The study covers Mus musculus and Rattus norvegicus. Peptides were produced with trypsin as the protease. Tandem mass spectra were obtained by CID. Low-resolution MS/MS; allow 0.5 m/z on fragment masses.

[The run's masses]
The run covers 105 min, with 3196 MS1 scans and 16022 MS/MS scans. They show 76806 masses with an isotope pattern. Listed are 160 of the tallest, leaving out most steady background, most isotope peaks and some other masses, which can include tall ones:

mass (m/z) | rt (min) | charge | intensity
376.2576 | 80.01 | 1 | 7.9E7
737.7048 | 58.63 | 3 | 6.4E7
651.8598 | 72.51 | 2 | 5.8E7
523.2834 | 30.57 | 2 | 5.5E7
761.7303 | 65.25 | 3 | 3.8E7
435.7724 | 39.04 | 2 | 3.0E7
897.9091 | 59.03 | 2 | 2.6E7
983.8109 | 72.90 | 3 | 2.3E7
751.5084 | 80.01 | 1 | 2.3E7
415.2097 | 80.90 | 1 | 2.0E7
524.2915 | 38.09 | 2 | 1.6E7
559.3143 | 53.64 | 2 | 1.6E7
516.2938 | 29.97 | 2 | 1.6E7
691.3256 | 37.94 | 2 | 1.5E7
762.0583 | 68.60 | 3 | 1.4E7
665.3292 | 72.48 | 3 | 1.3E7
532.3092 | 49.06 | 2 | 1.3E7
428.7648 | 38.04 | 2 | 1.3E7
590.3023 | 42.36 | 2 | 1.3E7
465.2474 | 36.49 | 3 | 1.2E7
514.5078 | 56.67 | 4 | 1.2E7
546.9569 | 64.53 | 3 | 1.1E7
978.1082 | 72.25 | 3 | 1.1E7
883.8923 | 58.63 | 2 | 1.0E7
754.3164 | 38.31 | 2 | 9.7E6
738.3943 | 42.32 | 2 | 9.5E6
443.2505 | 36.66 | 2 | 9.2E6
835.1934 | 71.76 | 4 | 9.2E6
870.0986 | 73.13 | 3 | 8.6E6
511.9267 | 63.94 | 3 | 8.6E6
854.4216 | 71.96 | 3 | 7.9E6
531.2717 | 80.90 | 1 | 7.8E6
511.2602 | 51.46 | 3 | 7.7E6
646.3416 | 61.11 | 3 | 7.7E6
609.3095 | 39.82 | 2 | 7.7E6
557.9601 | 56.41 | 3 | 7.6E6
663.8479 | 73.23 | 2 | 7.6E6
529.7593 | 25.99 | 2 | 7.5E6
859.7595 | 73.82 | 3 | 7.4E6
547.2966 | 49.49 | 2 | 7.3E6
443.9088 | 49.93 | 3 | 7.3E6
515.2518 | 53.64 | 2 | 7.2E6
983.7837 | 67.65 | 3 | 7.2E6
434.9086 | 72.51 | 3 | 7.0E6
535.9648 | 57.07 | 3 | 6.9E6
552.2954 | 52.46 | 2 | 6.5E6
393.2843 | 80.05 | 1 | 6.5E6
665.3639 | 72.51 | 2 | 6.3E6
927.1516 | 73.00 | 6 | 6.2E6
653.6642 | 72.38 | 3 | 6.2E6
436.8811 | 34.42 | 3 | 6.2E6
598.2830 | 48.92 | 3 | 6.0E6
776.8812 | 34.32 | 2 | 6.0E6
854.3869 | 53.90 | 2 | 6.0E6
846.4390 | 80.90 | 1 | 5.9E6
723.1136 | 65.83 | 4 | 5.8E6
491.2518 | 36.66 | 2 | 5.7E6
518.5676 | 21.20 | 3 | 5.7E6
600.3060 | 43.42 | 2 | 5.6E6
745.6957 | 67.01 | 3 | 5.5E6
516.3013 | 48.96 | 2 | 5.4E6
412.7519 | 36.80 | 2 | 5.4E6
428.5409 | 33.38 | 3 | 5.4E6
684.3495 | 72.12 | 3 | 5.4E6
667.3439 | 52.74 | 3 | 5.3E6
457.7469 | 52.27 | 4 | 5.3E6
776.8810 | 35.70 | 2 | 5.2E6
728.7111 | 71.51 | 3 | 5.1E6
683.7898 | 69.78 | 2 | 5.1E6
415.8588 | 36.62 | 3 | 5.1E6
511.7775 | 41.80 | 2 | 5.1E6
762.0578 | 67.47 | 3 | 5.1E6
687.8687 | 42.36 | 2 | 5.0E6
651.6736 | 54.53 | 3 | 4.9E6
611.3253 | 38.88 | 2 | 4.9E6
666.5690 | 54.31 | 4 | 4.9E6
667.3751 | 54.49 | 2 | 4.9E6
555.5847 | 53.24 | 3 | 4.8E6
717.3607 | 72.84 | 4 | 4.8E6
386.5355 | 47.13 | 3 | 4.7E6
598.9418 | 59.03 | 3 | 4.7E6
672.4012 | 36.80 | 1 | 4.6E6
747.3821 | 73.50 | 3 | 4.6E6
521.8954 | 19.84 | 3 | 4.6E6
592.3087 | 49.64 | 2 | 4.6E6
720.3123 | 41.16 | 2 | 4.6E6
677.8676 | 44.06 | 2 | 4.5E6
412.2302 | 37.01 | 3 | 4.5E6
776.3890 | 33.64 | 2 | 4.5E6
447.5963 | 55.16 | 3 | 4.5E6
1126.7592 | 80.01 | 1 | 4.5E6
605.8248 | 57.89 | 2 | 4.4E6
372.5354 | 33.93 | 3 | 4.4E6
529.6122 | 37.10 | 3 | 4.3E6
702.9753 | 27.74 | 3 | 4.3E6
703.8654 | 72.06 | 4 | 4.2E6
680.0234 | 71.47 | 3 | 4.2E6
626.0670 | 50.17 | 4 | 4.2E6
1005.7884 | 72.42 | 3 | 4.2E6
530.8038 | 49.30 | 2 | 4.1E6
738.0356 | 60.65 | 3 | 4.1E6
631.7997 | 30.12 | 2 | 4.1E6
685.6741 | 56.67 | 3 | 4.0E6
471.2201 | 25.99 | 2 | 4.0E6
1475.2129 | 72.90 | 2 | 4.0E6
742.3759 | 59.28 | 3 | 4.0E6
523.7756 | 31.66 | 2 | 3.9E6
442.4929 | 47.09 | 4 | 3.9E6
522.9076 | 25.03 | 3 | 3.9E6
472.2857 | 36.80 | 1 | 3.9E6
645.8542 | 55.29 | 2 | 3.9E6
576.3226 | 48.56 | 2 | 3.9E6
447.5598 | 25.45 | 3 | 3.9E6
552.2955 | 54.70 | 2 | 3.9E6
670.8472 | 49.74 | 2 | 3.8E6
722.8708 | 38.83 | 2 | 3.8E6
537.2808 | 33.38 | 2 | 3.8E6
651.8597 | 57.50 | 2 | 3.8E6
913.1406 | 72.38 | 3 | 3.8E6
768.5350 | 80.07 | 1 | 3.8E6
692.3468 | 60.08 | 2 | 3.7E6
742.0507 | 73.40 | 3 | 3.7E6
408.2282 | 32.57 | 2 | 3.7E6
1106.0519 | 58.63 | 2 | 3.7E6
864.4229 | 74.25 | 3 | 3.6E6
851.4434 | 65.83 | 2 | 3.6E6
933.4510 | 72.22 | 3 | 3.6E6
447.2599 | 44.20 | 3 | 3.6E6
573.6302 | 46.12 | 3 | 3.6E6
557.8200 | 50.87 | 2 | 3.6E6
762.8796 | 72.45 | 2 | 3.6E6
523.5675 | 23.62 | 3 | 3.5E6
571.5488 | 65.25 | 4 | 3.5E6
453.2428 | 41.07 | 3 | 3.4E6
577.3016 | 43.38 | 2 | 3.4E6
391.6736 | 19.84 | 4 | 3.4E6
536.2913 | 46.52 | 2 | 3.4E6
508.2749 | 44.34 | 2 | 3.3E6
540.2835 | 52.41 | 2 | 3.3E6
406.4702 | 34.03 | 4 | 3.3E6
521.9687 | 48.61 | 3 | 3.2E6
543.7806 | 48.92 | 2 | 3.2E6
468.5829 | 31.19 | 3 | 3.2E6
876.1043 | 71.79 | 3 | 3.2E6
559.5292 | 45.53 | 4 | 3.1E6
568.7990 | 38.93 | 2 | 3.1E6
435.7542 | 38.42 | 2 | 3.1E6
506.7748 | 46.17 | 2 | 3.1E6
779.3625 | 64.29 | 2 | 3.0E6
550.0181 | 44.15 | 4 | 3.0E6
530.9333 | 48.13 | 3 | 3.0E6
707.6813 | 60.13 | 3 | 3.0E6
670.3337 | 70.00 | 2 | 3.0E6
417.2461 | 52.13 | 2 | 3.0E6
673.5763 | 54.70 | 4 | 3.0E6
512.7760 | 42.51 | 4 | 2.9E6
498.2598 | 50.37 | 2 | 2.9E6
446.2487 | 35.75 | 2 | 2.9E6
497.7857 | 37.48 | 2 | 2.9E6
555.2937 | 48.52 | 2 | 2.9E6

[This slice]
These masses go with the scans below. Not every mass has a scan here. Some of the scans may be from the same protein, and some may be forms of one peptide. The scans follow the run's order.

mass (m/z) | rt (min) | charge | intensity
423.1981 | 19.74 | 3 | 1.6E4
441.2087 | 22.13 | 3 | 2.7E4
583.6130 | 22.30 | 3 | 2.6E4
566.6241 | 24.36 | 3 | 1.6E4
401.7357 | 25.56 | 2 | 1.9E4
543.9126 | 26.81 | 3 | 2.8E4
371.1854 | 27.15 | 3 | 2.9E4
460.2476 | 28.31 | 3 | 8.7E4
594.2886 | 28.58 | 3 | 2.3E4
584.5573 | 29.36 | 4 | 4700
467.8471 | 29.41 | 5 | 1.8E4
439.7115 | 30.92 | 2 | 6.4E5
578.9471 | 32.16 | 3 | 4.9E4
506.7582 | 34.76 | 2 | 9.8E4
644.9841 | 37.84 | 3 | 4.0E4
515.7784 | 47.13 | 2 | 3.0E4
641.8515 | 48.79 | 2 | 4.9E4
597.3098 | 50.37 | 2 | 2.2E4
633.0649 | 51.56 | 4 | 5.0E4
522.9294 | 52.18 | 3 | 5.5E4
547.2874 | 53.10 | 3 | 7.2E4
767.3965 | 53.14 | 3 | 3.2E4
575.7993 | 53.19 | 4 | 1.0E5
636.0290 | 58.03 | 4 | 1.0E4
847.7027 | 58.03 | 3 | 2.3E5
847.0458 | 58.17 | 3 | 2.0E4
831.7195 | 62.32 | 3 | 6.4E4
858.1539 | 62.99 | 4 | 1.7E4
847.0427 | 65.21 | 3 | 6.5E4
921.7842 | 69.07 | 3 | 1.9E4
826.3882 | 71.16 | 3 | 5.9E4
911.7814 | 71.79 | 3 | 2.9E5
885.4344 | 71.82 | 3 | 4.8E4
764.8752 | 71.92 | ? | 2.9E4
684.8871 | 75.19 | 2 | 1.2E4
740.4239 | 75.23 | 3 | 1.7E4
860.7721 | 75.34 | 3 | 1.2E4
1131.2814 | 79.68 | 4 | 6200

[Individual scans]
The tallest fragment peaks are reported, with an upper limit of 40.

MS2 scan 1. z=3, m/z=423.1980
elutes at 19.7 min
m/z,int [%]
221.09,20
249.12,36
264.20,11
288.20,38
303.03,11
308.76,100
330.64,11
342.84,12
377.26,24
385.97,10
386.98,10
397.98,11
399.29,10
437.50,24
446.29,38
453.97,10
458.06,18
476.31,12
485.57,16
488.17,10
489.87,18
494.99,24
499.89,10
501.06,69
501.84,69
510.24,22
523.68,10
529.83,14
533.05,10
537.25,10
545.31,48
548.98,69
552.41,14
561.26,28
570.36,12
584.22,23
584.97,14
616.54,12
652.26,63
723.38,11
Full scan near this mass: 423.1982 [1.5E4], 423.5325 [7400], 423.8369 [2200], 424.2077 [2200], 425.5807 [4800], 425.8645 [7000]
Peak identities:
  545.31 y(4)
  616.54 y(5) +A
  308.76 y(5) 2+
  446.29 y(7) 2+ +C(cam)D
  510.24 y(8) 2+ +Q
  249.12 b(2) +(pyro)-QH
  377.26 b(3) +Q
  537.25 b(4) +C(cam)
  652.26 b(5) +D
  723.38 b(6) +A
  561.26 b(9) 2+ +ELR
  399.29 y(3)-NH3
  221.09 a(2)
Top candidate: (pyro)-QHQC(cam)DAELRK
Match probability: 99%

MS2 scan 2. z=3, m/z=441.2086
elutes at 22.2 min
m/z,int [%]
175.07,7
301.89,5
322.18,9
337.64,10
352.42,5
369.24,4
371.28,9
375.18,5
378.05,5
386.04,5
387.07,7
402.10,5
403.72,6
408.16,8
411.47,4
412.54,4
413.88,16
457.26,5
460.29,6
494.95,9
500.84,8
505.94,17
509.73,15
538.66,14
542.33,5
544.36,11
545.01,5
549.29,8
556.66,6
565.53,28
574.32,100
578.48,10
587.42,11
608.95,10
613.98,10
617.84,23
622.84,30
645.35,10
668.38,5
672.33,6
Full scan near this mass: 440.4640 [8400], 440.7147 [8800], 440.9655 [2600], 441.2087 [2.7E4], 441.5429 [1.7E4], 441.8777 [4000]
Peak identities:
  322.18 y(2) +M(ox)R
  549.29 y(4) +NL
  509.73 y(8) 2+
  617.84 y(10) 2+ +SE
  460.29 b(4)
  672.33 b(6) +PD
  608.95 y(10)-H2O 2+
  500.84 b(9) 2+ or y(8)-H2O 2+
  574.32 y(9) 2+ or b(10) 2+
Top candidate: SSERPDTNLM(ox)R
Match probability: 99%

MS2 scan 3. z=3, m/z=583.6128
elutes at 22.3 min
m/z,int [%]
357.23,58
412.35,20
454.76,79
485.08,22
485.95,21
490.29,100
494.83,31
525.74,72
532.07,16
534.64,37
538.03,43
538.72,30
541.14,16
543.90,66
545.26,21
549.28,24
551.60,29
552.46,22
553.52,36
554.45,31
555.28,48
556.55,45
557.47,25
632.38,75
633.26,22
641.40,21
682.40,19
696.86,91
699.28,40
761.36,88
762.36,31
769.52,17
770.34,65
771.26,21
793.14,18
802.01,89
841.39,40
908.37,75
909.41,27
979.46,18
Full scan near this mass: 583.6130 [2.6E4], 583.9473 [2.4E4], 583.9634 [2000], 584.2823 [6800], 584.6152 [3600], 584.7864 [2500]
Peak identities:
  357.23 y(3) +PLK
  632.38 y(5) +M(ox)Q
  761.36 y(6) +E
  908.37 y(7) +M(ox)
  454.76 y(7) 2+
  979.46 y(8) +A
  490.29 y(8) 2+
  525.74 y(9) 2+ +A
  699.28 b(7)
  770.34 b(8) +A
  841.39 b(9) +A
  494.83 b(10) 2+ +M(ox)
  696.86 b(13) 2+ +EM(ox)Q
  802.01 b(15) 2+ +PL
  412.35 b(9)-H2O 2+
  633.26 y(5) iso1
  762.36 y(6) iso1
  771.26 b(8) iso1
  909.41 y(7) iso1
Top candidate: AKQQDGAAAM(ox)EM(ox)QPLK
Match probability: 99%

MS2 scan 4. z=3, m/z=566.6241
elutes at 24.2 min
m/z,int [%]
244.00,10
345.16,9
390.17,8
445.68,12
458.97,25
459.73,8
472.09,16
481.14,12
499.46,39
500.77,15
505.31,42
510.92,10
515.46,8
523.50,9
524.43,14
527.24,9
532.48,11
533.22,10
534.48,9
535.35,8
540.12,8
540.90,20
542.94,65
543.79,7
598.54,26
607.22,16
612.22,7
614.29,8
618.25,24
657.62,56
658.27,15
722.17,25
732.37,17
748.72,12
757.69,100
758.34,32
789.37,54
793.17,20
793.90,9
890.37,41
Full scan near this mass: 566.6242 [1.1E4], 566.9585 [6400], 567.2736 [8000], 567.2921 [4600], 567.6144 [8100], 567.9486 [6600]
Peak identities:
  458.97 y(8) 2+
  542.94 y(10) 2+ +PA
  607.22 y(11) 2+ +Q
  657.62 y(12) 2+ +T
  722.17 y(13) 2+ +E
  757.69 y(14) 2+ +A
  505.31 y(14) 3+
  793.17 y(15) 2+ +A
  614.29 b(6)
  533.22 b(11) 2+
Top candidate: LAAETQPAPNASPM(ox)KR
Match probability: 85%

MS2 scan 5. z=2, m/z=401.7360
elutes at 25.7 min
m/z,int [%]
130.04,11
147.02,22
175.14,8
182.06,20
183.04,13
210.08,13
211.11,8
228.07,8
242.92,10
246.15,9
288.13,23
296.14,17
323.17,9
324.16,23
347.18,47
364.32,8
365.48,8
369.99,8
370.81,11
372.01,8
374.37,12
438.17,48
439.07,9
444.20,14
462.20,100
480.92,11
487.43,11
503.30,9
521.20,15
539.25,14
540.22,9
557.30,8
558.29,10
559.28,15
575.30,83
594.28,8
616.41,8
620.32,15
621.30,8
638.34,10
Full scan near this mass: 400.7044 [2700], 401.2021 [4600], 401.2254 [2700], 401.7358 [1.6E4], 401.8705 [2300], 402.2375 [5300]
Peak identities:
  147.02 y(1) +K
  246.15 y(2) +V
  347.18 y(3) +T
  462.20 y(4) +D
  575.30 y(5) +I
  288.13 y(5) 2+
  228.07 b(2) +QV
  130.04 y(1)-NH3
  444.20 y(4)-H2O
  558.29 y(5)-NH3
  210.08 b(2)-H2O
  323.17 b(3)-H2O
  324.16 b(3)-NH3
  438.17 b(4)-H2O
  539.25 b(5)-H2O
  638.34 b(6)-H2O
  439.07 b(4)-H2O iso1
Top candidate: QVIDTVK
Match probability: 99%

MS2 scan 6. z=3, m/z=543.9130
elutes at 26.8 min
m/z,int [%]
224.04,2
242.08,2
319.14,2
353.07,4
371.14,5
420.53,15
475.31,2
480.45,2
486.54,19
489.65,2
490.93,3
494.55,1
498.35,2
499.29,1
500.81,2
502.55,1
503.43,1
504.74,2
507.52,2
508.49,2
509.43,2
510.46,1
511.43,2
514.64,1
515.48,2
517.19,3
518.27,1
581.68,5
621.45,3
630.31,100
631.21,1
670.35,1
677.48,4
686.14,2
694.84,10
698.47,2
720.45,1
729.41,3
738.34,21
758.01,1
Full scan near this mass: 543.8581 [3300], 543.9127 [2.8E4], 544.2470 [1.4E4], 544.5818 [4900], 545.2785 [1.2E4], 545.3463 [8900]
Peak identities:
  581.68 y(10) 2+
  630.31 y(11) 2+ +P
  420.53 y(11) 3+
  694.84 y(12) 2+ +E
  738.34 y(13) 2+ +S
  371.14 b(4)
  621.45 y(11)-H2O 2+
  729.41 y(13)-H2O 2+
  224.04 b(3)-H2O
  353.07 b(4)-H2O
Top candidate: GPSEPPDRLSC(cam)DGSR
Match probability: 99%

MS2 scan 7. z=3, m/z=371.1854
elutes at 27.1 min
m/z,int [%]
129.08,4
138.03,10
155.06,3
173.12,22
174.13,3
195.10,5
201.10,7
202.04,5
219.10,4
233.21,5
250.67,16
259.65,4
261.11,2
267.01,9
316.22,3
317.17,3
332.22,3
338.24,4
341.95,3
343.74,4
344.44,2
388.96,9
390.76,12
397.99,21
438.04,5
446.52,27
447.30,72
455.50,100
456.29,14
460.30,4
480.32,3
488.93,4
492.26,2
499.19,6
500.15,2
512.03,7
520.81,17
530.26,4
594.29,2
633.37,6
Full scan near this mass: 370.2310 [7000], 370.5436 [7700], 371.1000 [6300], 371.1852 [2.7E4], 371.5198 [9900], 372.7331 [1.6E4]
Peak identities:
  138.03 y(2) 2+ +KK
  259.65 y(4) 2+ +EN
  633.37 y(5) +D
  390.76 y(6) 2+ +F
  447.30 y(7) 2+ +L
  520.81 y(8) 2+ +M(ox)
  219.10 b(2) +AM(ox)
  332.22 b(3) +L
  594.29 b(5) +FD
  250.67 y(4)-H2O 2+
  201.10 b(2)-H2O
Top candidate: AM(ox)LFDENKK
Match probability: 99%

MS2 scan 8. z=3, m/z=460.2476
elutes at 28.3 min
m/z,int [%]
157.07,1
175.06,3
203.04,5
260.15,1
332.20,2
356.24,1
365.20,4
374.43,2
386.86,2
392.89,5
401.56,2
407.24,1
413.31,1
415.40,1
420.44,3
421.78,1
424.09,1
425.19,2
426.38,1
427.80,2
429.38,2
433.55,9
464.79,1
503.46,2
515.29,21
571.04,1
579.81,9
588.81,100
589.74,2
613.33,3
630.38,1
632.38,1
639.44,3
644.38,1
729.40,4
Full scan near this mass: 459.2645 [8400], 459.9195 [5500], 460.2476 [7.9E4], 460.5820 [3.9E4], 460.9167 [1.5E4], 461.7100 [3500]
Peak identities: no ion series assigned
Top candidate: none found

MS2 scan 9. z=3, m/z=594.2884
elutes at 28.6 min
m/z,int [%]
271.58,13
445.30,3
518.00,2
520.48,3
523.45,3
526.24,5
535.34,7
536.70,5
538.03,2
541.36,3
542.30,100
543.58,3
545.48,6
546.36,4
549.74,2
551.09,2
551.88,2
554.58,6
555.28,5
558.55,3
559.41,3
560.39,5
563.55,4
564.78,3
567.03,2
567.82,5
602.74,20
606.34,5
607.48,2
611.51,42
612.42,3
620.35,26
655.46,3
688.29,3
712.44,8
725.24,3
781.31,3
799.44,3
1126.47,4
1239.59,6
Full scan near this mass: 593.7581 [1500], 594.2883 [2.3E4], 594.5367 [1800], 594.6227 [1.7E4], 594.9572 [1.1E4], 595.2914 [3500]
Peak identities:
  445.30 y(4)
  542.30 y(5) +P
  271.58 y(5) 2+
  655.46 y(6) +I
  712.44 y(7) +G
  799.44 y(8) +S
  781.31 b(7)
  535.34 b(10) 2+ +SNS
  1126.47 b(11) +G
  1239.59 b(12) +I
  620.35 b(12) 2+
  526.24 b(10)-H2O 2+
  611.51 b(12)-H2O 2+
Top candidate: EHLESANSNSGIPAAQR
Match probability: 90%

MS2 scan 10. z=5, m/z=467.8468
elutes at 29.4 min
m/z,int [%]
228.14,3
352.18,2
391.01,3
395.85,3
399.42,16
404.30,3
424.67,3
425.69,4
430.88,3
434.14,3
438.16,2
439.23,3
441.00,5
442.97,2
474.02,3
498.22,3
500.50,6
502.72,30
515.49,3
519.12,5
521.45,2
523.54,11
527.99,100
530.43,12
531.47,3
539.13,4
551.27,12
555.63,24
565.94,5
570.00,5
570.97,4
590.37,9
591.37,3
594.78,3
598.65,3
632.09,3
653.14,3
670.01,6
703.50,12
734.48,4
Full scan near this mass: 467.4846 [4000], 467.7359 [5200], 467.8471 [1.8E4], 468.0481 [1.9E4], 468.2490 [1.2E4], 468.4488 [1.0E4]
Peak identities:
  404.30 y(3) +KEK
  590.37 y(5) +AD
  703.50 y(6) +I
  399.42 y(12) 3+
  228.14 b(2) +VQ
  502.72 b(9) 2+ or b(14) 3+
  591.37 y(5) iso1
Top candidate: VQTPQSPHQHPVAPGAIADKEK
Match probability: 99%

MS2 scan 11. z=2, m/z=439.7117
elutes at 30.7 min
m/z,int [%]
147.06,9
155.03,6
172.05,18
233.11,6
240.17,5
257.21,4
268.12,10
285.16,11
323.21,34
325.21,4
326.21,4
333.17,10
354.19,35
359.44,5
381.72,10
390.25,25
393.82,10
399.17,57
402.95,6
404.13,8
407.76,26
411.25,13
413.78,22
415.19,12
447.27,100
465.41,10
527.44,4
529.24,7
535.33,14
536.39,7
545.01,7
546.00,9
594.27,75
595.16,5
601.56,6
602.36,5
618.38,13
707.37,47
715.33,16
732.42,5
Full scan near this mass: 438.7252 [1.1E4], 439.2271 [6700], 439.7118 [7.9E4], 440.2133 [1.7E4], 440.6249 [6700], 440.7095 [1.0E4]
Peak identities:
  147.06 y(1) +K
  333.17 y(2) +W
  390.25 y(3) +G
  447.27 y(4) +G
  594.27 y(5) +M(ox)
  707.37 y(6) +L
  354.19 y(6) 2+
  411.25 y(7) 2+ +N
  172.05 b(2) +GN
  285.16 b(3) +L
  732.42 b(7)
  155.03 b(2)-NH3
  268.12 b(3)-NH3
  415.19 b(4)-NH3
  529.24 b(6)-NH3
  715.33 b(7)-NH3
  257.21 a(3)
  404.13 a(4)
  595.16 y(5) iso1
Top candidate: GNLM(ox)GGWK
Match probability: 99%

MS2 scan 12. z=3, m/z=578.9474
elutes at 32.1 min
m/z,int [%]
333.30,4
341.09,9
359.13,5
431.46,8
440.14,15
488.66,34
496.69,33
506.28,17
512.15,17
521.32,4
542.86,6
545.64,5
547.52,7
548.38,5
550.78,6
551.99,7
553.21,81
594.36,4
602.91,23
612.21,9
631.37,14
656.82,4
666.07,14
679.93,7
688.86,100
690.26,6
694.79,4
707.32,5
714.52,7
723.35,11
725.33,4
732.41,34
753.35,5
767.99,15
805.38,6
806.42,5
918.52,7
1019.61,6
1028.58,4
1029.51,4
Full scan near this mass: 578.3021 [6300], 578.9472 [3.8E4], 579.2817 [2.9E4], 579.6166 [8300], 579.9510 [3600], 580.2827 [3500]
Peak identities:
  440.14 y(7) 2+
  496.69 y(8) 2+ +I
  553.21 y(9) 2+ +L
  602.91 y(10) 2+ +V
  688.86 y(12) 2+ +N(deam)G
  732.41 y(13) 2+ +S
  488.66 y(13) 3+
  767.99 y(14) 2+ +A
  359.13 b(4)
  694.79 b(13) 2+
  341.09 b(4)-H2O
  612.21 b(7)-H2O
  725.33 b(8)-H2O
  723.35 b(14) 2+ or y(13)-H2O 2+
Top candidate: EAASN(deam)GVLIQM(ox)EKGDR
Match probability: 98%

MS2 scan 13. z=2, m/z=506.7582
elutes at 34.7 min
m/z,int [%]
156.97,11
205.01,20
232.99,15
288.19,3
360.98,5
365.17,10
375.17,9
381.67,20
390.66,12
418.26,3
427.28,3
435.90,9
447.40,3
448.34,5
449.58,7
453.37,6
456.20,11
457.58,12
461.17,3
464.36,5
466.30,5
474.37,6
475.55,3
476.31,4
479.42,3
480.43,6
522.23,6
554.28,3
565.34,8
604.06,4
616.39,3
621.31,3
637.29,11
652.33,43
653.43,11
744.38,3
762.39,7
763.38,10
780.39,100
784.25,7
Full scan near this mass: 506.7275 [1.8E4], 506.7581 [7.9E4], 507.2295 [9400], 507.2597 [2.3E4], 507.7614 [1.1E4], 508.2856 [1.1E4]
Peak identities:
  448.34 y(4)
  780.39 y(7) +NAF
  390.66 y(7) 2+
  232.99 b(2) +MT
  418.26 b(4) +NA
  565.34 b(5) +F
  652.33 b(6) +S
  762.39 y(7)-H2O
  763.38 y(7)-NH3
  381.67 y(7)-H2O 2+
  205.01 a(2)
  653.43 b(6) iso1
Top candidate: MTNAFSTLK
Match probability: 95%

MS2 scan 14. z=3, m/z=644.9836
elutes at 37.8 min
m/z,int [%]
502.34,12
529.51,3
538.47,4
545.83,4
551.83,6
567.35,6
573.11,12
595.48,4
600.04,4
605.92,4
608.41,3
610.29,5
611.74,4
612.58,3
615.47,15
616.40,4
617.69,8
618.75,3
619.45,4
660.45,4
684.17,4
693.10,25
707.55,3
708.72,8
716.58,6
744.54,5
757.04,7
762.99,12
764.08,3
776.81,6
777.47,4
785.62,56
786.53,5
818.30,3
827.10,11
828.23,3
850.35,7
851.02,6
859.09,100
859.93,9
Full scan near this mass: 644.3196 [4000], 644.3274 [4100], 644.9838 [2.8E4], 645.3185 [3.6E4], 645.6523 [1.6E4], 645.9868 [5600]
Peak identities:
  502.34 y(4)
  615.47 y(5) +L
  744.54 y(6) +E
  693.10 y(11) 2+
  785.62 y(13) 2+ +GQ
  859.09 y(14) 2+ +M(ox)
  573.11 y(14) 3+
  616.40 y(5) iso1
Top candidate: SEM(ox)GQLRQENELLQNK
Match probability: 99%

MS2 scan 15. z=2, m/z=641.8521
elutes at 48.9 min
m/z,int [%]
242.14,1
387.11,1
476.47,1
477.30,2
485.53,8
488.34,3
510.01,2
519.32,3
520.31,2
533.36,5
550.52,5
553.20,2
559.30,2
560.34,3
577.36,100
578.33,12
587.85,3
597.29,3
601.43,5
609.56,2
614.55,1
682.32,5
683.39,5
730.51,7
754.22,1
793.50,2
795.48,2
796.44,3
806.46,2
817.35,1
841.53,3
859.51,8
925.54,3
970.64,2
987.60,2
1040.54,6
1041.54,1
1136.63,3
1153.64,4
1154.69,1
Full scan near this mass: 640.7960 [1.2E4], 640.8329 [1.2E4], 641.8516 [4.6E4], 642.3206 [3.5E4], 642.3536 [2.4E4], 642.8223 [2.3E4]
Peak identities:
  488.34 y(4)
  601.43 y(5) +L
  730.51 y(6) +E
  859.51 y(7) +E
  553.20 b(5)
  682.32 b(6) +E
  795.48 b(7) +L
  519.32 b(9) 2+ +NK
  1136.63 b(10) +V
  841.53 y(7)-H2O
  970.64 y(8)-NH3
  1153.64 y(10)-H2O
  577.36 y(10)-H2O 2+
Top candidate: (pyro)-QAIQEELNKVK
Match probability: 99%

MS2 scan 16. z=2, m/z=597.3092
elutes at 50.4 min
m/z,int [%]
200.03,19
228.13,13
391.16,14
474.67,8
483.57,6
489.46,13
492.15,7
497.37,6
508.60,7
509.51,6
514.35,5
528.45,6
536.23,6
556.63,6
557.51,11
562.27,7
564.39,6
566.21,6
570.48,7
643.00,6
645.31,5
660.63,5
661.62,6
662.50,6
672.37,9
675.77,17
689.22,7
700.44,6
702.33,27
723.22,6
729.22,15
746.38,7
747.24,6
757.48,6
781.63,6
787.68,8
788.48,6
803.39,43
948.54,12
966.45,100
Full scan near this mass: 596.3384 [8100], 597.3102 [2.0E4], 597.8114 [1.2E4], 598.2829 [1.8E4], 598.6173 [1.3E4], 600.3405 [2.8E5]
Peak identities:
  645.31 y(5)
  702.33 y(6) +G
  803.39 y(7) +T
  966.45 y(8) +Y
  228.13 b(2) +NI
  391.16 b(3) +Y
  492.15 b(4) +T
  948.54 y(8)-H2O
  474.67 y(8)-H2O 2+
  200.03 a(2)
Top candidate: NIYTGEDILR
Match probability: 90%

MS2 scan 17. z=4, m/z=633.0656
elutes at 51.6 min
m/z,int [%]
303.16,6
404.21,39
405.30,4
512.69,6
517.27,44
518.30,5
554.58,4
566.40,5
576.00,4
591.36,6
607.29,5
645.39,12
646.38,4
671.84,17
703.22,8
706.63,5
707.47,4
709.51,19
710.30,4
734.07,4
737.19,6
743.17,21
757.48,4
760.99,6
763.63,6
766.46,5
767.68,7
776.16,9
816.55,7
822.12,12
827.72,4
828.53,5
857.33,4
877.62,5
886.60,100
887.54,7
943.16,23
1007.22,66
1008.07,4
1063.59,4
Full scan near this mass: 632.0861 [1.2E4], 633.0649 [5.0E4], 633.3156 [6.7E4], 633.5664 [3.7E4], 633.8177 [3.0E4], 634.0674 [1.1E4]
Peak identities:
  303.16 y(3) +AGR
  404.21 y(4) +T
  517.27 y(5) +I
  645.39 y(6) +Q
  776.16 y(13) 2+
  857.33 y(14) 2+ +Y
  703.22 b(7)
  816.55 b(8) +L
  757.48 b(13) 2+
  822.12 b(14) 2+ +E
  886.60 b(15) 2+ +E
  943.16 b(16) 2+ +L
  1007.22 b(17) 2+ +Q
  671.84 b(17) 3+
  1063.59 b(18) 2+ +I
  709.51 b(18) 3+
  743.17 b(19) 3+ +T
  405.30 y(4) iso1
  518.30 y(5) iso1
  646.38 y(6) iso1
Top candidate: SKAEAESLYQS(fo)KYEELQITAGR
Match probability: 60%
Competing matches: SKAEAESLYQSK(fo)YEELQITAGR (prob. 20%)
Same sequence; the site is what is uncertain.

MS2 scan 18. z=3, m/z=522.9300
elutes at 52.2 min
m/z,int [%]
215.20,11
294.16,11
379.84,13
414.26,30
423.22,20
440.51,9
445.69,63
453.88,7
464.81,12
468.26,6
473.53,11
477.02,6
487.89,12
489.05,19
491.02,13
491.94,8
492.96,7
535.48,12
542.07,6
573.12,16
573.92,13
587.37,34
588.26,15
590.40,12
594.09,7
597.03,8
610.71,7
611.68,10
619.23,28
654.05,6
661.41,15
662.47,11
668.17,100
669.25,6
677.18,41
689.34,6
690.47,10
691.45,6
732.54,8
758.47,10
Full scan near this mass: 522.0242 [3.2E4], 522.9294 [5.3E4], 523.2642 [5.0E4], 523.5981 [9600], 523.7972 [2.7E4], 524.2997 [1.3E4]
Peak identities: no ion series assigned
Top candidate: not identified

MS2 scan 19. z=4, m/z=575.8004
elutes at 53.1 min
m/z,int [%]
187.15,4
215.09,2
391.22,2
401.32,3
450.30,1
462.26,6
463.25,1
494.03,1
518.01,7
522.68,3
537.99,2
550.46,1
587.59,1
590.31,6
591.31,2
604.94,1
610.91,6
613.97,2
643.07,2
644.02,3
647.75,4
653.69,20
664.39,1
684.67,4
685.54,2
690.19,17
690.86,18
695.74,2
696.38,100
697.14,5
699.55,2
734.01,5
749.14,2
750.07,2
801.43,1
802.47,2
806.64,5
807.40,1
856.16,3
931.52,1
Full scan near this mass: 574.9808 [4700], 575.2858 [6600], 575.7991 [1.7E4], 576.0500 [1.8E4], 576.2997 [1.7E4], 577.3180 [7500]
Peak identities:
  391.22 y(3) +SER
  462.26 y(4) +A
  590.31 y(5) +Q
  644.02 y(11) 2+
  653.69 y(16) 3+
  696.38 y(17) 3+ +Q
  215.09 b(2) +TL
  806.64 b(13) 2+
  856.16 b(14) 2+ +V
  690.19 y(17)-H2O 3+
  187.15 a(2)
  463.25 y(4) iso1
  591.31 y(5) iso1
Top candidate: TLQQEREELNKELVQASER
Match probability: 99%

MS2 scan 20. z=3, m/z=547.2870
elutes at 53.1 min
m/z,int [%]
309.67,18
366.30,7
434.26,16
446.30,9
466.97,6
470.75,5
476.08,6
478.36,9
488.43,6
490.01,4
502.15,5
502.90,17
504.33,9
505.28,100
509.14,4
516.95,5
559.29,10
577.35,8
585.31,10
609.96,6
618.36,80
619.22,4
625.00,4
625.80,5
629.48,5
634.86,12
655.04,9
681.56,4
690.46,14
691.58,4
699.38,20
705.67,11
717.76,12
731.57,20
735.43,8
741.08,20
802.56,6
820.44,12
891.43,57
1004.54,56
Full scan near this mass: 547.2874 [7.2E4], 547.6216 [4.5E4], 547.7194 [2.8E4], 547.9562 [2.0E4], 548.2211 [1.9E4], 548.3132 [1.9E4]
Peak identities:
  434.26 y(4)
  505.28 y(5) +A
  618.36 y(6) +I
  309.67 y(6) 2+
  731.57 y(7) +L
  366.30 y(7) 2+
  802.56 y(8) +A
  516.95 y(10) 2+ +TE
  585.31 y(11) 2+ +H
  634.86 y(12) 2+ +V
  699.38 y(13) 2+ +E
  504.33 y(14) 3+ +L
  690.46 y(13)-H2O 2+
  820.44 b(7)-H2O
  891.43 b(8)-H2O
  446.30 b(8)-H2O 2+
  1004.54 b(9)-H2O
  502.90 b(9)-H2O 2+
  559.29 b(10)-H2O 2+
  619.22 y(6) iso1
Top candidate: ELEVHTEALIAEASK
Match probability: 99%

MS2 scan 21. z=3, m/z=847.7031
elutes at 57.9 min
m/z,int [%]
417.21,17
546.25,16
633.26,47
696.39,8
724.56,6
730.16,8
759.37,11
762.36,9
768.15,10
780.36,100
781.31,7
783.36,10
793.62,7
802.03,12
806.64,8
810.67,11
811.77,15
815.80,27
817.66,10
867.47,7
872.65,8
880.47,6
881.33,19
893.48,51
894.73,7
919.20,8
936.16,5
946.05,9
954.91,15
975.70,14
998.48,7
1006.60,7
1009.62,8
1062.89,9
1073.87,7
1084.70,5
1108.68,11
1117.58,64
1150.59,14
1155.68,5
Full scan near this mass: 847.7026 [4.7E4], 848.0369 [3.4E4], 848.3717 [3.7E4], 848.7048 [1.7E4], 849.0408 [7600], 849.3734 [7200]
Peak identities:
  417.21 y(5)
  546.25 y(6) +E
  633.26 y(7) +S
  780.36 y(8) +F
  893.48 y(9) +L
  1006.60 y(10) +L
  1150.59 y(12) +GS
  811.77 y(16) 2+
  880.47 y(17) 2+ +H
  1009.62 y(19) 2+ +EE
  1073.87 y(20) 2+ +E
  1117.58 y(21) 2+ +S
  919.20 b(7)
  696.39 b(11) 2+
  768.15 b(13) 2+ +GS
  881.33 b(15) 2+ +LL
  954.91 b(16) 2+ +F
  1062.89 b(18) 2+ +SE
  1155.68 b(21) 2+ +GGA
  762.36 y(8)-H2O
  1108.68 y(21)-H2O 2+
  759.37 b(13)-H2O 2+
  815.80 b(14)-H2O 2+
  946.05 b(16)-H2O 2+
  781.31 y(8) iso1
Top candidate: FC(cam)SEEEHPM(ox)EVGSLLFSEGGAGR
Match probability: 99%

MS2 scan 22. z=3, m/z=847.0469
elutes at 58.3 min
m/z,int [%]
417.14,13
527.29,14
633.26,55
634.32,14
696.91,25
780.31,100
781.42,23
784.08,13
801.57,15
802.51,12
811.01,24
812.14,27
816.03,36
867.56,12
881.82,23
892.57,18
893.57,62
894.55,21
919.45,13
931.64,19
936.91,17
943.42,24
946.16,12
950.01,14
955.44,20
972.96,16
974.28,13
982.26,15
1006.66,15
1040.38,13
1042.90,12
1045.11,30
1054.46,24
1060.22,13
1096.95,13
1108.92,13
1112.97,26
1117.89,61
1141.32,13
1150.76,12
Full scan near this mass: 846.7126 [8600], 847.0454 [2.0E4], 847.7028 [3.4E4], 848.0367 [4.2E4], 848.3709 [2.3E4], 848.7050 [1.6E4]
Peak identities:
  417.14 y(5)
  633.26 y(7) +SE
  780.31 y(8) +F
  893.57 y(9) +L
  1006.66 y(10) +L
  1150.76 y(12) +GS
  696.91 y(14) 2+ +E(me)V
  811.01 y(16) 2+ +PM
  919.45 b(7)
  634.32 y(7) iso1
  781.42 y(8) iso1
  894.55 y(9) iso1
Top candidate: FC(cam)SEEEHPME(me)VGSLLFSEGGAGR
Match probability: 30%

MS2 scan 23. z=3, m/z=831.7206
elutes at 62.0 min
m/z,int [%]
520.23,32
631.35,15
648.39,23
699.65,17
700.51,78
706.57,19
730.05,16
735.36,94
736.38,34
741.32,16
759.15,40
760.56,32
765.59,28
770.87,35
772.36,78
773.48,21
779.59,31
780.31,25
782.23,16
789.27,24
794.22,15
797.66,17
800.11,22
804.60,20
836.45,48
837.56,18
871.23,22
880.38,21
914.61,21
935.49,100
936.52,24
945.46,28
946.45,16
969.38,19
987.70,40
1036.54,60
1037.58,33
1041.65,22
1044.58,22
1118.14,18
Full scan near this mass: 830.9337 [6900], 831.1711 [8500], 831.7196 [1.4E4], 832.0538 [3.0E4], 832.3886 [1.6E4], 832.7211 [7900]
Peak identities:
  520.23 y(4)
  648.39 y(5) +Q
  735.36 y(6) +S
  836.45 y(7) +T
  935.49 y(8) +V
  1036.54 y(9) +T
  945.46 b(8)
  779.59 b(13) 2+
  987.70 b(17) 2+
  631.35 y(5)-NH3
  741.32 b(7)-H2O
  770.87 b(13)-H2O 2+
  736.38 y(6) iso1
  837.56 y(7) iso1
  936.52 y(8) iso1
  946.45 b(8) iso1
  1037.58 y(9) iso1
Top candidate: GKSEVEEWSDM(ox)YTVTSQLM(ox)LK
Match probability: 90%

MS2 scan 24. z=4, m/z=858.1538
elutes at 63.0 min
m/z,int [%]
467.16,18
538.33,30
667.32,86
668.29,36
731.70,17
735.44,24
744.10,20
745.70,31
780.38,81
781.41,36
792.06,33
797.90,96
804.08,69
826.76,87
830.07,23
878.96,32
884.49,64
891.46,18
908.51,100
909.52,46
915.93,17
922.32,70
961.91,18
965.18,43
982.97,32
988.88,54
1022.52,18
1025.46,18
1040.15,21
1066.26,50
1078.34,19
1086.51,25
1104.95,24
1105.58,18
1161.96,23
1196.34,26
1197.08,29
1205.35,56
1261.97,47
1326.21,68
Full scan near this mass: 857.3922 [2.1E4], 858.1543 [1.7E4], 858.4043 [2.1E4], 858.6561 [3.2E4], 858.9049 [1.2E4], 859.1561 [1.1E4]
Peak identities:
  467.16 y(3) +YER
  538.33 y(4) +A
  667.32 y(5) +E
  780.38 y(6) +I
  908.51 y(7) +Q
  1066.26 y(27) 3+
  1040.15 b(18) 2+
  1104.95 b(19) 2+ +E
  1205.35 b(21) 2+ +NS
  804.08 b(21) 3+
  1261.97 b(22) 2+ +L
  884.49 b(23) 3+ +Q
  965.18 b(25) 3+ +IE
  891.46 y(7)-NH3
  1196.34 b(21)-H2O 2+
  1161.96 y(19) 2+ or b(20) 2+
  668.29 y(5) iso1
  781.41 y(6) iso1
  909.52 y(7) iso1
Top candidate: SM(ox)TQSNTLTKDEDVQRDLENSLQIEAYER
Match probability: 90%

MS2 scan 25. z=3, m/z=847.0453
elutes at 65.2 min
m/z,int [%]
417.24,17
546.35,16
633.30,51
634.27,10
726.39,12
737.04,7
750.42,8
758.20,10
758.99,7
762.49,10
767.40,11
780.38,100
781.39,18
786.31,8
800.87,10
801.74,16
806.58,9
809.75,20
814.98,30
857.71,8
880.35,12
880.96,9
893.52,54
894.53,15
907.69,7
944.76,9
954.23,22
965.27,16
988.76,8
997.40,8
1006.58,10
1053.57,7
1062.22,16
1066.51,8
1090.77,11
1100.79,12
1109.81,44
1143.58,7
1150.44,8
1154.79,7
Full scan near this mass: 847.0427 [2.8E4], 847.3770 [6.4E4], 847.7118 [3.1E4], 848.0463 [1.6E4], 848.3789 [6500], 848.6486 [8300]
Peak identities:
  417.24 y(5)
  546.35 y(6) +E
  633.30 y(7) +S
  780.38 y(8) +F
  893.52 y(9) +L
  1006.58 y(10) +L
  1109.81 y(21) 2+
  767.40 b(13) 2+
  880.35 b(15) 2+ +LL
  954.23 b(16) 2+ +F
  997.40 b(17) 2+ +S
  1062.22 b(18) 2+ +E
  1090.77 b(19) 2+ +G
  1154.79 b(21) 2+ +GA
  1143.58 b(9)-H2O
  814.98 b(14)-H2O 2+
  634.27 y(7) iso1
  781.39 y(8) iso1
  894.53 y(9) iso1
Top candidate: FC(pam)SEEEHPMEVGSLLFSEGGAGR
Match probability: 35%

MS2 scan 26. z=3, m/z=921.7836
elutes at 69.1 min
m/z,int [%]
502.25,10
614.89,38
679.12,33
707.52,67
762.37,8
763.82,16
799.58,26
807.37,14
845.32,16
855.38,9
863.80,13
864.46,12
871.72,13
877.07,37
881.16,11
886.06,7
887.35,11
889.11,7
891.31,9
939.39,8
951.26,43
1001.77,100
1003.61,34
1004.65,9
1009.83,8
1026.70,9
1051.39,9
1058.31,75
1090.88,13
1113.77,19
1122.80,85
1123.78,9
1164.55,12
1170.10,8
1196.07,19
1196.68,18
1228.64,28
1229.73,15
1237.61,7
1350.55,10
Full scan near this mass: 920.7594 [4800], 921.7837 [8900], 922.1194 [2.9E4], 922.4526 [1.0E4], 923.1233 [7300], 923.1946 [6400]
Peak identities:
  807.37 y(6)
  1003.61 y(8) +PV
  1228.64 y(10) +PQ
  614.89 y(10) 2+
  679.12 y(11) 2+ +K
  707.52 y(12) 2+ +G
  763.82 y(13) 2+ +I
  799.58 y(14) 2+ +A
  864.46 y(15) 2+ +E
  951.26 y(16) 2+ +C(pam)
  1001.77 y(17) 2+ +T
  1058.31 y(18) 2+ +L
  1122.80 y(19) 2+ +E
  1196.07 y(20) 2+ +F
  762.37 b(7)
  1237.61 b(11)
  1350.55 b(12) +I
  881.16 b(16) 2+
  845.32 b(8)-H2O
  502.25 b(5)-H2O or y(8) 2+
  1113.77 y(19)-H2O 2+ or y(9)-H2O
  1004.65 y(8) iso1
  1229.73 y(10) iso1
Top candidate: EGDAFELTC(pam)EAIGKPQPVM(ox)VTWVR
Match probability: 70%

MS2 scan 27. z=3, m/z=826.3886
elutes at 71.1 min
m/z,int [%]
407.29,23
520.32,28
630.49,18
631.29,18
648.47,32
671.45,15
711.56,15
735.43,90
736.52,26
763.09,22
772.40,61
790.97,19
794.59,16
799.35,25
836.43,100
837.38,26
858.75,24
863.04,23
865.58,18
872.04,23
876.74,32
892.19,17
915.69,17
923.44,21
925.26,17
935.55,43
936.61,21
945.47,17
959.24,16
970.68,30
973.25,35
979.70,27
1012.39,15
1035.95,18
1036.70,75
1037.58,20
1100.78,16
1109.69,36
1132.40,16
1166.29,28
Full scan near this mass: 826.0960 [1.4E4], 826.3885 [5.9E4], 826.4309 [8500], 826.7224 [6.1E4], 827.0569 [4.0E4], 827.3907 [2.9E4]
Relative to scan 23, the neutral mass is about 16.00 Da lighter. Recurring here: that scan's b(8), y(4), y(5), y(6), y(7), y(8) and y(9). Shifted by that mass, divided by the ion's charge: that scan's b(17) 2+ to 979.70.
Peak identities:
  407.29 y(3) +M(ox)LK
  520.32 y(4) +L
  648.47 y(5) +Q
  735.43 y(6) +S
  836.43 y(7) +T
  935.55 y(8) +V
  1036.70 y(9) +T
  945.47 b(8)
  872.04 b(15) 2+
  979.70 b(17) 2+ +SQ
  1035.95 b(18) 2+ +L
  1109.69 b(19) 2+ +M(ox)
  1166.29 b(20) 2+ +L
  763.09 b(13)-H2O 2+
  863.04 b(15)-H2O 2+
  970.68 b(17)-H2O 2+
  915.69 b(16) 2+ or y(15)-H2O 2+
  736.52 y(6) iso1
  837.38 y(7) iso1
  936.61 y(8) iso1
  1037.58 y(9) iso1
Top candidate: GKSEVEEWSDMYTVTSQLM(ox)LK
Match probability: 99%

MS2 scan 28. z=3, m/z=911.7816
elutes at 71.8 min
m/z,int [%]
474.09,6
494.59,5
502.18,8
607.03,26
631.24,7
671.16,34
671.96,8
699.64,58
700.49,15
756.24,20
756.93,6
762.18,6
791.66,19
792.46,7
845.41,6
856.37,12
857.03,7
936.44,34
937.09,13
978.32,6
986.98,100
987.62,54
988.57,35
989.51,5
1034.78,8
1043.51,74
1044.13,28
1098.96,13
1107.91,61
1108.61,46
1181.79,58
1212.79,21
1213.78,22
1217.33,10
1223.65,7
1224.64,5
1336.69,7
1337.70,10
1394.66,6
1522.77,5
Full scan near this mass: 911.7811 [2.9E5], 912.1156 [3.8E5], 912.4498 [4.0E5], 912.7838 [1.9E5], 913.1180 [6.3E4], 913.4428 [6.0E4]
Peak identities:
  987.62 y(8)
  494.59 y(8) 2+
  1212.79 y(10) +PQ
  607.03 y(10) 2+
  671.16 y(11) 2+ +K
  699.64 y(12) 2+ +G
  756.24 y(13) 2+ +I
  856.37 y(15) 2+ +EA
  936.44 y(16) 2+ +C(cam)
  986.98 y(17) 2+ +T
  1043.51 y(18) 2+ +L
  1107.91 y(19) 2+ +E
  1223.65 b(11)
  1336.69 b(12) +I
  1098.96 y(19)-H2O 2+
  502.18 b(5)-H2O
  631.24 b(6)-H2O
  845.41 b(8)-H2O
  791.66 y(6) or y(14) 2+
  988.57 y(8) iso1
  1224.64 b(11) iso1
Top candidate: EGDAFELTC(cam)EAIGKPQPVMVTWVR
Match probability: 90%

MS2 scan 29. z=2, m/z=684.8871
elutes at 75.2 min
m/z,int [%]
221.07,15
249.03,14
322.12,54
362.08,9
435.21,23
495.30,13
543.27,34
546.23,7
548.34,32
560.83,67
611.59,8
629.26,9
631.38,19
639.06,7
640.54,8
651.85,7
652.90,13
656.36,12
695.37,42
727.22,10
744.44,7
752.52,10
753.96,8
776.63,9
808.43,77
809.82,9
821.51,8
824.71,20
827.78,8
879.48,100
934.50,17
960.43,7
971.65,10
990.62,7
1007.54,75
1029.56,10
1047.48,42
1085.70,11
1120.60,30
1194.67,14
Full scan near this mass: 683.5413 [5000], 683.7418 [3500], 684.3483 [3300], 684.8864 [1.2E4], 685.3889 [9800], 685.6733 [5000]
Peak identities:
  322.12 y(2) +FR
  435.21 y(3) +L
  548.34 y(4) +L
  695.37 y(5) +M(ox)
  808.43 y(6) +L
  879.48 y(7) +A
  1007.54 y(8) +Q
  1120.60 y(9) +L
  560.83 y(9) 2+
  249.03 b(2) +TF
  362.08 b(3) +L
  821.51 b(7)
  934.50 b(8) +L
  1047.48 b(9) +L
  1194.67 b(10) +F
  990.62 y(8)-NH3
  543.27 b(5)-H2O
  656.36 b(6)-H2O
  1029.56 b(9)-H2O
  221.07 a(2)
Top candidate: TFLQALM(ox)LLFR
Match probability: 99%

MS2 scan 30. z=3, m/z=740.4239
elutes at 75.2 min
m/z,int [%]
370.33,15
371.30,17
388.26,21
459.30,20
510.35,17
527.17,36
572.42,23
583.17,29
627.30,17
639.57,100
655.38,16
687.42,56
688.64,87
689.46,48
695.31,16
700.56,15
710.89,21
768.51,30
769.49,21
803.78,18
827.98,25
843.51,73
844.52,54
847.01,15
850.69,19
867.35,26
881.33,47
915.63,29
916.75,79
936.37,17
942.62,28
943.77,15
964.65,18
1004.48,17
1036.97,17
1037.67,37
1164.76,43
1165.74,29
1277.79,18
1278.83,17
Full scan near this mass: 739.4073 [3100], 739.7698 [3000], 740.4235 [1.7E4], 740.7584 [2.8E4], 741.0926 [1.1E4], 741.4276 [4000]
Peak identities:
  388.26 y(3) +QIK
  459.30 y(4) +A
  572.42 y(5) +I
  687.42 y(6) +D
  843.51 y(8) +VG
  942.62 y(9) +V
  847.01 y(16) 2+
  527.17 b(5)
  655.38 b(6) +Q
  768.51 b(7) +L
  964.65 b(9) +PV
  1164.76 b(11) +AE
  583.17 b(11) 2+
  1277.79 b(12) +I
  639.57 b(12) 2+
  688.64 b(13) 2+ +V
  881.33 b(17) 2+
  916.75 b(18) 2+ +A
  1036.97 b(20) 2+ +QI
  370.33 y(3)-H2O
  371.30 y(3)-NH3
  943.77 y(9) iso1
  1165.74 b(11) iso1
  1278.83 b(12) iso1
Top candidate: N(deam)GQLIQLPVAEIVVGDIAQIK
Match probability: 85%
Competing matches: NGQ(deam)LIQLPVAEIVVGDIAQIK (prob. 10%)
Same sequence; the site is what is uncertain.

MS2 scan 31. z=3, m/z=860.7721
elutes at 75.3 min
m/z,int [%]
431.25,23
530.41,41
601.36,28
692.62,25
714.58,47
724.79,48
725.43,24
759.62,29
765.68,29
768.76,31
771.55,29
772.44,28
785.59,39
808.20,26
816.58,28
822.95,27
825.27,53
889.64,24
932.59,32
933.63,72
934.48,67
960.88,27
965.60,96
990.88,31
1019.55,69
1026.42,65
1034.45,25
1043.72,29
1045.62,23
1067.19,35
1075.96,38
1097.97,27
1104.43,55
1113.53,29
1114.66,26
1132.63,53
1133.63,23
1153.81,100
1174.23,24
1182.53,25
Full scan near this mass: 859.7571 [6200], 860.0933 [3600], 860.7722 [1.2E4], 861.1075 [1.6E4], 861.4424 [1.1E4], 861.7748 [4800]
Peak identities:
  431.25 y(5)
  530.41 y(6) +V
  601.36 y(7) +A
  714.58 y(8) +L
  785.59 y(9) +A
  932.59 y(10) +F
  1019.55 y(11) +S
  771.55 b(10)
  825.27 b(18) 2+
  990.88 b(21) 2+ +FAL
  1026.42 b(22) 2+ +A
  1075.96 b(23) 2+ +V
  1104.43 b(24) 2+ +G
  1153.81 b(25) 2+ +V
  1182.53 b(26) 2+ +G
  765.68 y(16)-H2O 2+
  889.64 b(19)-H2O 2+
  724.79 b(16) 2+ or y(15) 2+
  1132.63 b(13) or y(12)
Top candidate: GGEGPGGSTAYVVC(cam)GVISFALAVGVGAK
Match probability: 90%

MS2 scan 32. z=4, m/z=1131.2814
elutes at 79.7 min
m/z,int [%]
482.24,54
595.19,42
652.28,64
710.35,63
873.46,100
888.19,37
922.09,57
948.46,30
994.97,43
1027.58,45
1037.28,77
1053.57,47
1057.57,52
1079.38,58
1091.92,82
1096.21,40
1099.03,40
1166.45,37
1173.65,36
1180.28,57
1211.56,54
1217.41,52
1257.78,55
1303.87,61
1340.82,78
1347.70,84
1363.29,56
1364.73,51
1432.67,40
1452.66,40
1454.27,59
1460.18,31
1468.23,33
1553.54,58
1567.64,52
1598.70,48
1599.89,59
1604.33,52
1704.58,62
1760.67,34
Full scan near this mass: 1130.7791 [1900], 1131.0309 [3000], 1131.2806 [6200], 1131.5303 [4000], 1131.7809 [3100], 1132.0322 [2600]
Peak identities: no ion series assigned
Top candidate: not identified

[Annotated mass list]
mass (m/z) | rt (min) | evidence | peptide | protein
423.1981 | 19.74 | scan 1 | (pyro)-QHQC(cam)DAELRK | Cacna1b
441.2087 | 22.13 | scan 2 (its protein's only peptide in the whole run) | SSERPDTNLM(ox)R | Rims2 (rests on one peptide)
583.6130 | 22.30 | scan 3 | AKQQDGAAAM(ox)EM(ox)QPLK | Atp2b2
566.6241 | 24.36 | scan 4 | LAAETQPAPNASPM(ox)KR | Cacna1b
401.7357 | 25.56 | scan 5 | QVIDTVK | Snph
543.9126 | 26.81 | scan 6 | GPSEPPDRLSC(cam)DGSR | Gabbr1
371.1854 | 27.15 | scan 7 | AM(ox)LFDENKK | Cdc42bpb
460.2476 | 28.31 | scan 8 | not assigned | -
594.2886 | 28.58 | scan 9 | EHLESANSNSGIPAAQR | C2cd5
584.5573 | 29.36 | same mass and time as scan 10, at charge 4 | VQTPQSPHQHPVAPGAIADKEK | Iqsec3
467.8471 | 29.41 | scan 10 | VQTPQSPHQHPVAPGAIADKEK | Iqsec3
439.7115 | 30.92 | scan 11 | GNLM(ox)GGWK | Cbln1 (or a close relative)
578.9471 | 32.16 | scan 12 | EAASN(deam)GVLIQM(ox)EKGDR | Cbln1
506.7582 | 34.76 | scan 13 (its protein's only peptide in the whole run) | MTNAFSTLK | Ppa1 (rests on one peptide)
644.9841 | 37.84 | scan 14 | SEM(ox)GQLRQENELLQNK | Maco1
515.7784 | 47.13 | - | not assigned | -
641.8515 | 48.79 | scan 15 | (pyro)-QAIQEELNKVK | Cdc42bpa
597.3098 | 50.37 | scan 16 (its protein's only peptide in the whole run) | NIYTGEDILR | Flt1 (rests on one peptide)
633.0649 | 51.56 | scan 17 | SKAEAESLYQS(fo)KYEELQITAGR (site uncertain) | KRT1 of Homo sapiens (or a close relative), a contaminant
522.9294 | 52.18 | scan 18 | not assigned | -
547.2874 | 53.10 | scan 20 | ELEVHTEALIAEASK | Cdc42bpa
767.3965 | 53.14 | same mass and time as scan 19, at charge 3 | TLQQEREELNKELVQASER | Cdc42bpa
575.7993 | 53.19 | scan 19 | TLQQEREELNKELVQASER | Cdc42bpa
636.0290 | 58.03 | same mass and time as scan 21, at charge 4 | FC(cam)SEEEHPM(ox)EVGSLLFSEGGAGR | RCG47633, isoform CRA_c (A6HZH7)
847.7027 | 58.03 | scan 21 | FC(cam)SEEEHPM(ox)EVGSLLFSEGGAGR | RCG47633, isoform CRA_c (A6HZH7)
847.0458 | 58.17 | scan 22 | FC(cam)SEEEHPME(me)VGSLLFSEGGAGR (only a guess) | RCG47633, isoform CRA_c (A6HZH7), if the peptide is right
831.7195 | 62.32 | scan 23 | GKSEVEEWSDM(ox)YTVTSQLM(ox)LK | Cadm1
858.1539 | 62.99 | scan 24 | SM(ox)TQSNTLTKDEDVQRDLENSLQIEAYER | Cdc42bpb
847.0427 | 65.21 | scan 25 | FC(pam)SEEEHPMEVGSLLFSEGGAGR (only a guess) | RCG47633, isoform CRA_c (A6HZH7), if the peptide is right
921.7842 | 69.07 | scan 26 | EGDAFELTC(pam)EAIGKPQPVM(ox)VTWVR (uncertain) | Cadm1, if the peptide is right
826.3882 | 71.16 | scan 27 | GKSEVEEWSDMYTVTSQLM(ox)LK | Cadm1
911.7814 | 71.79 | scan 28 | EGDAFELTC(cam)EAIGKPQPVMVTWVR | Cadm1
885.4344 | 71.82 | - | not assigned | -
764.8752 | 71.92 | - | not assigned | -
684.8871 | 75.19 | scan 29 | TFLQALM(ox)LLFR | Cacna1b
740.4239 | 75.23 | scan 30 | N(deam)GQLIQLPVAEIVVGDIAQIK (site uncertain) | Atp2b4
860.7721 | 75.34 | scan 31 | GGEGPGGSTAYVVC(cam)GVISFALAVGVGAK | Shisa7
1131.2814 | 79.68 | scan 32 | not assigned | -

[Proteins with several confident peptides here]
- Scans 1, 4 and 29: 3 peptides of Voltage-dependent N-type calcium channel subunit alpha-1B (Cacna1b, O55017). These scans cover residues 1631-1641, 1805-1814 and 1996-2011 of its 2327 residues.
- Scans 7 and 24: 2 peptides of Serine/threonine-protein kinase MRCK beta (Cdc42bpb, Q7TT50). These scans cover residues 417-445 and 767-775 of its 1713 residues.
- Scans 11 and 12: 2 peptides of Cerebellin-1 (Cbln1, Q9R171). These scans cover residues 151-166 and 174-181 of its 193 residues. 1 of the peptides could also come from a close relative.
- Scans 15, 19 and 20: 3 peptides of Serine/threonine-protein kinase MRCK alpha (Cdc42bpa, Q3UU96). These scans cover residues 539-557, 630-644 and 894-904 of its 1719 residues.
- Scans 23, 27 and 28: 2 peptides of Cell adhesion molecule 1 (Cadm1, Q8R5M8). These scans cover residues 191-211 and 262-285 of its 456 residues. Scan 26 may belong here too.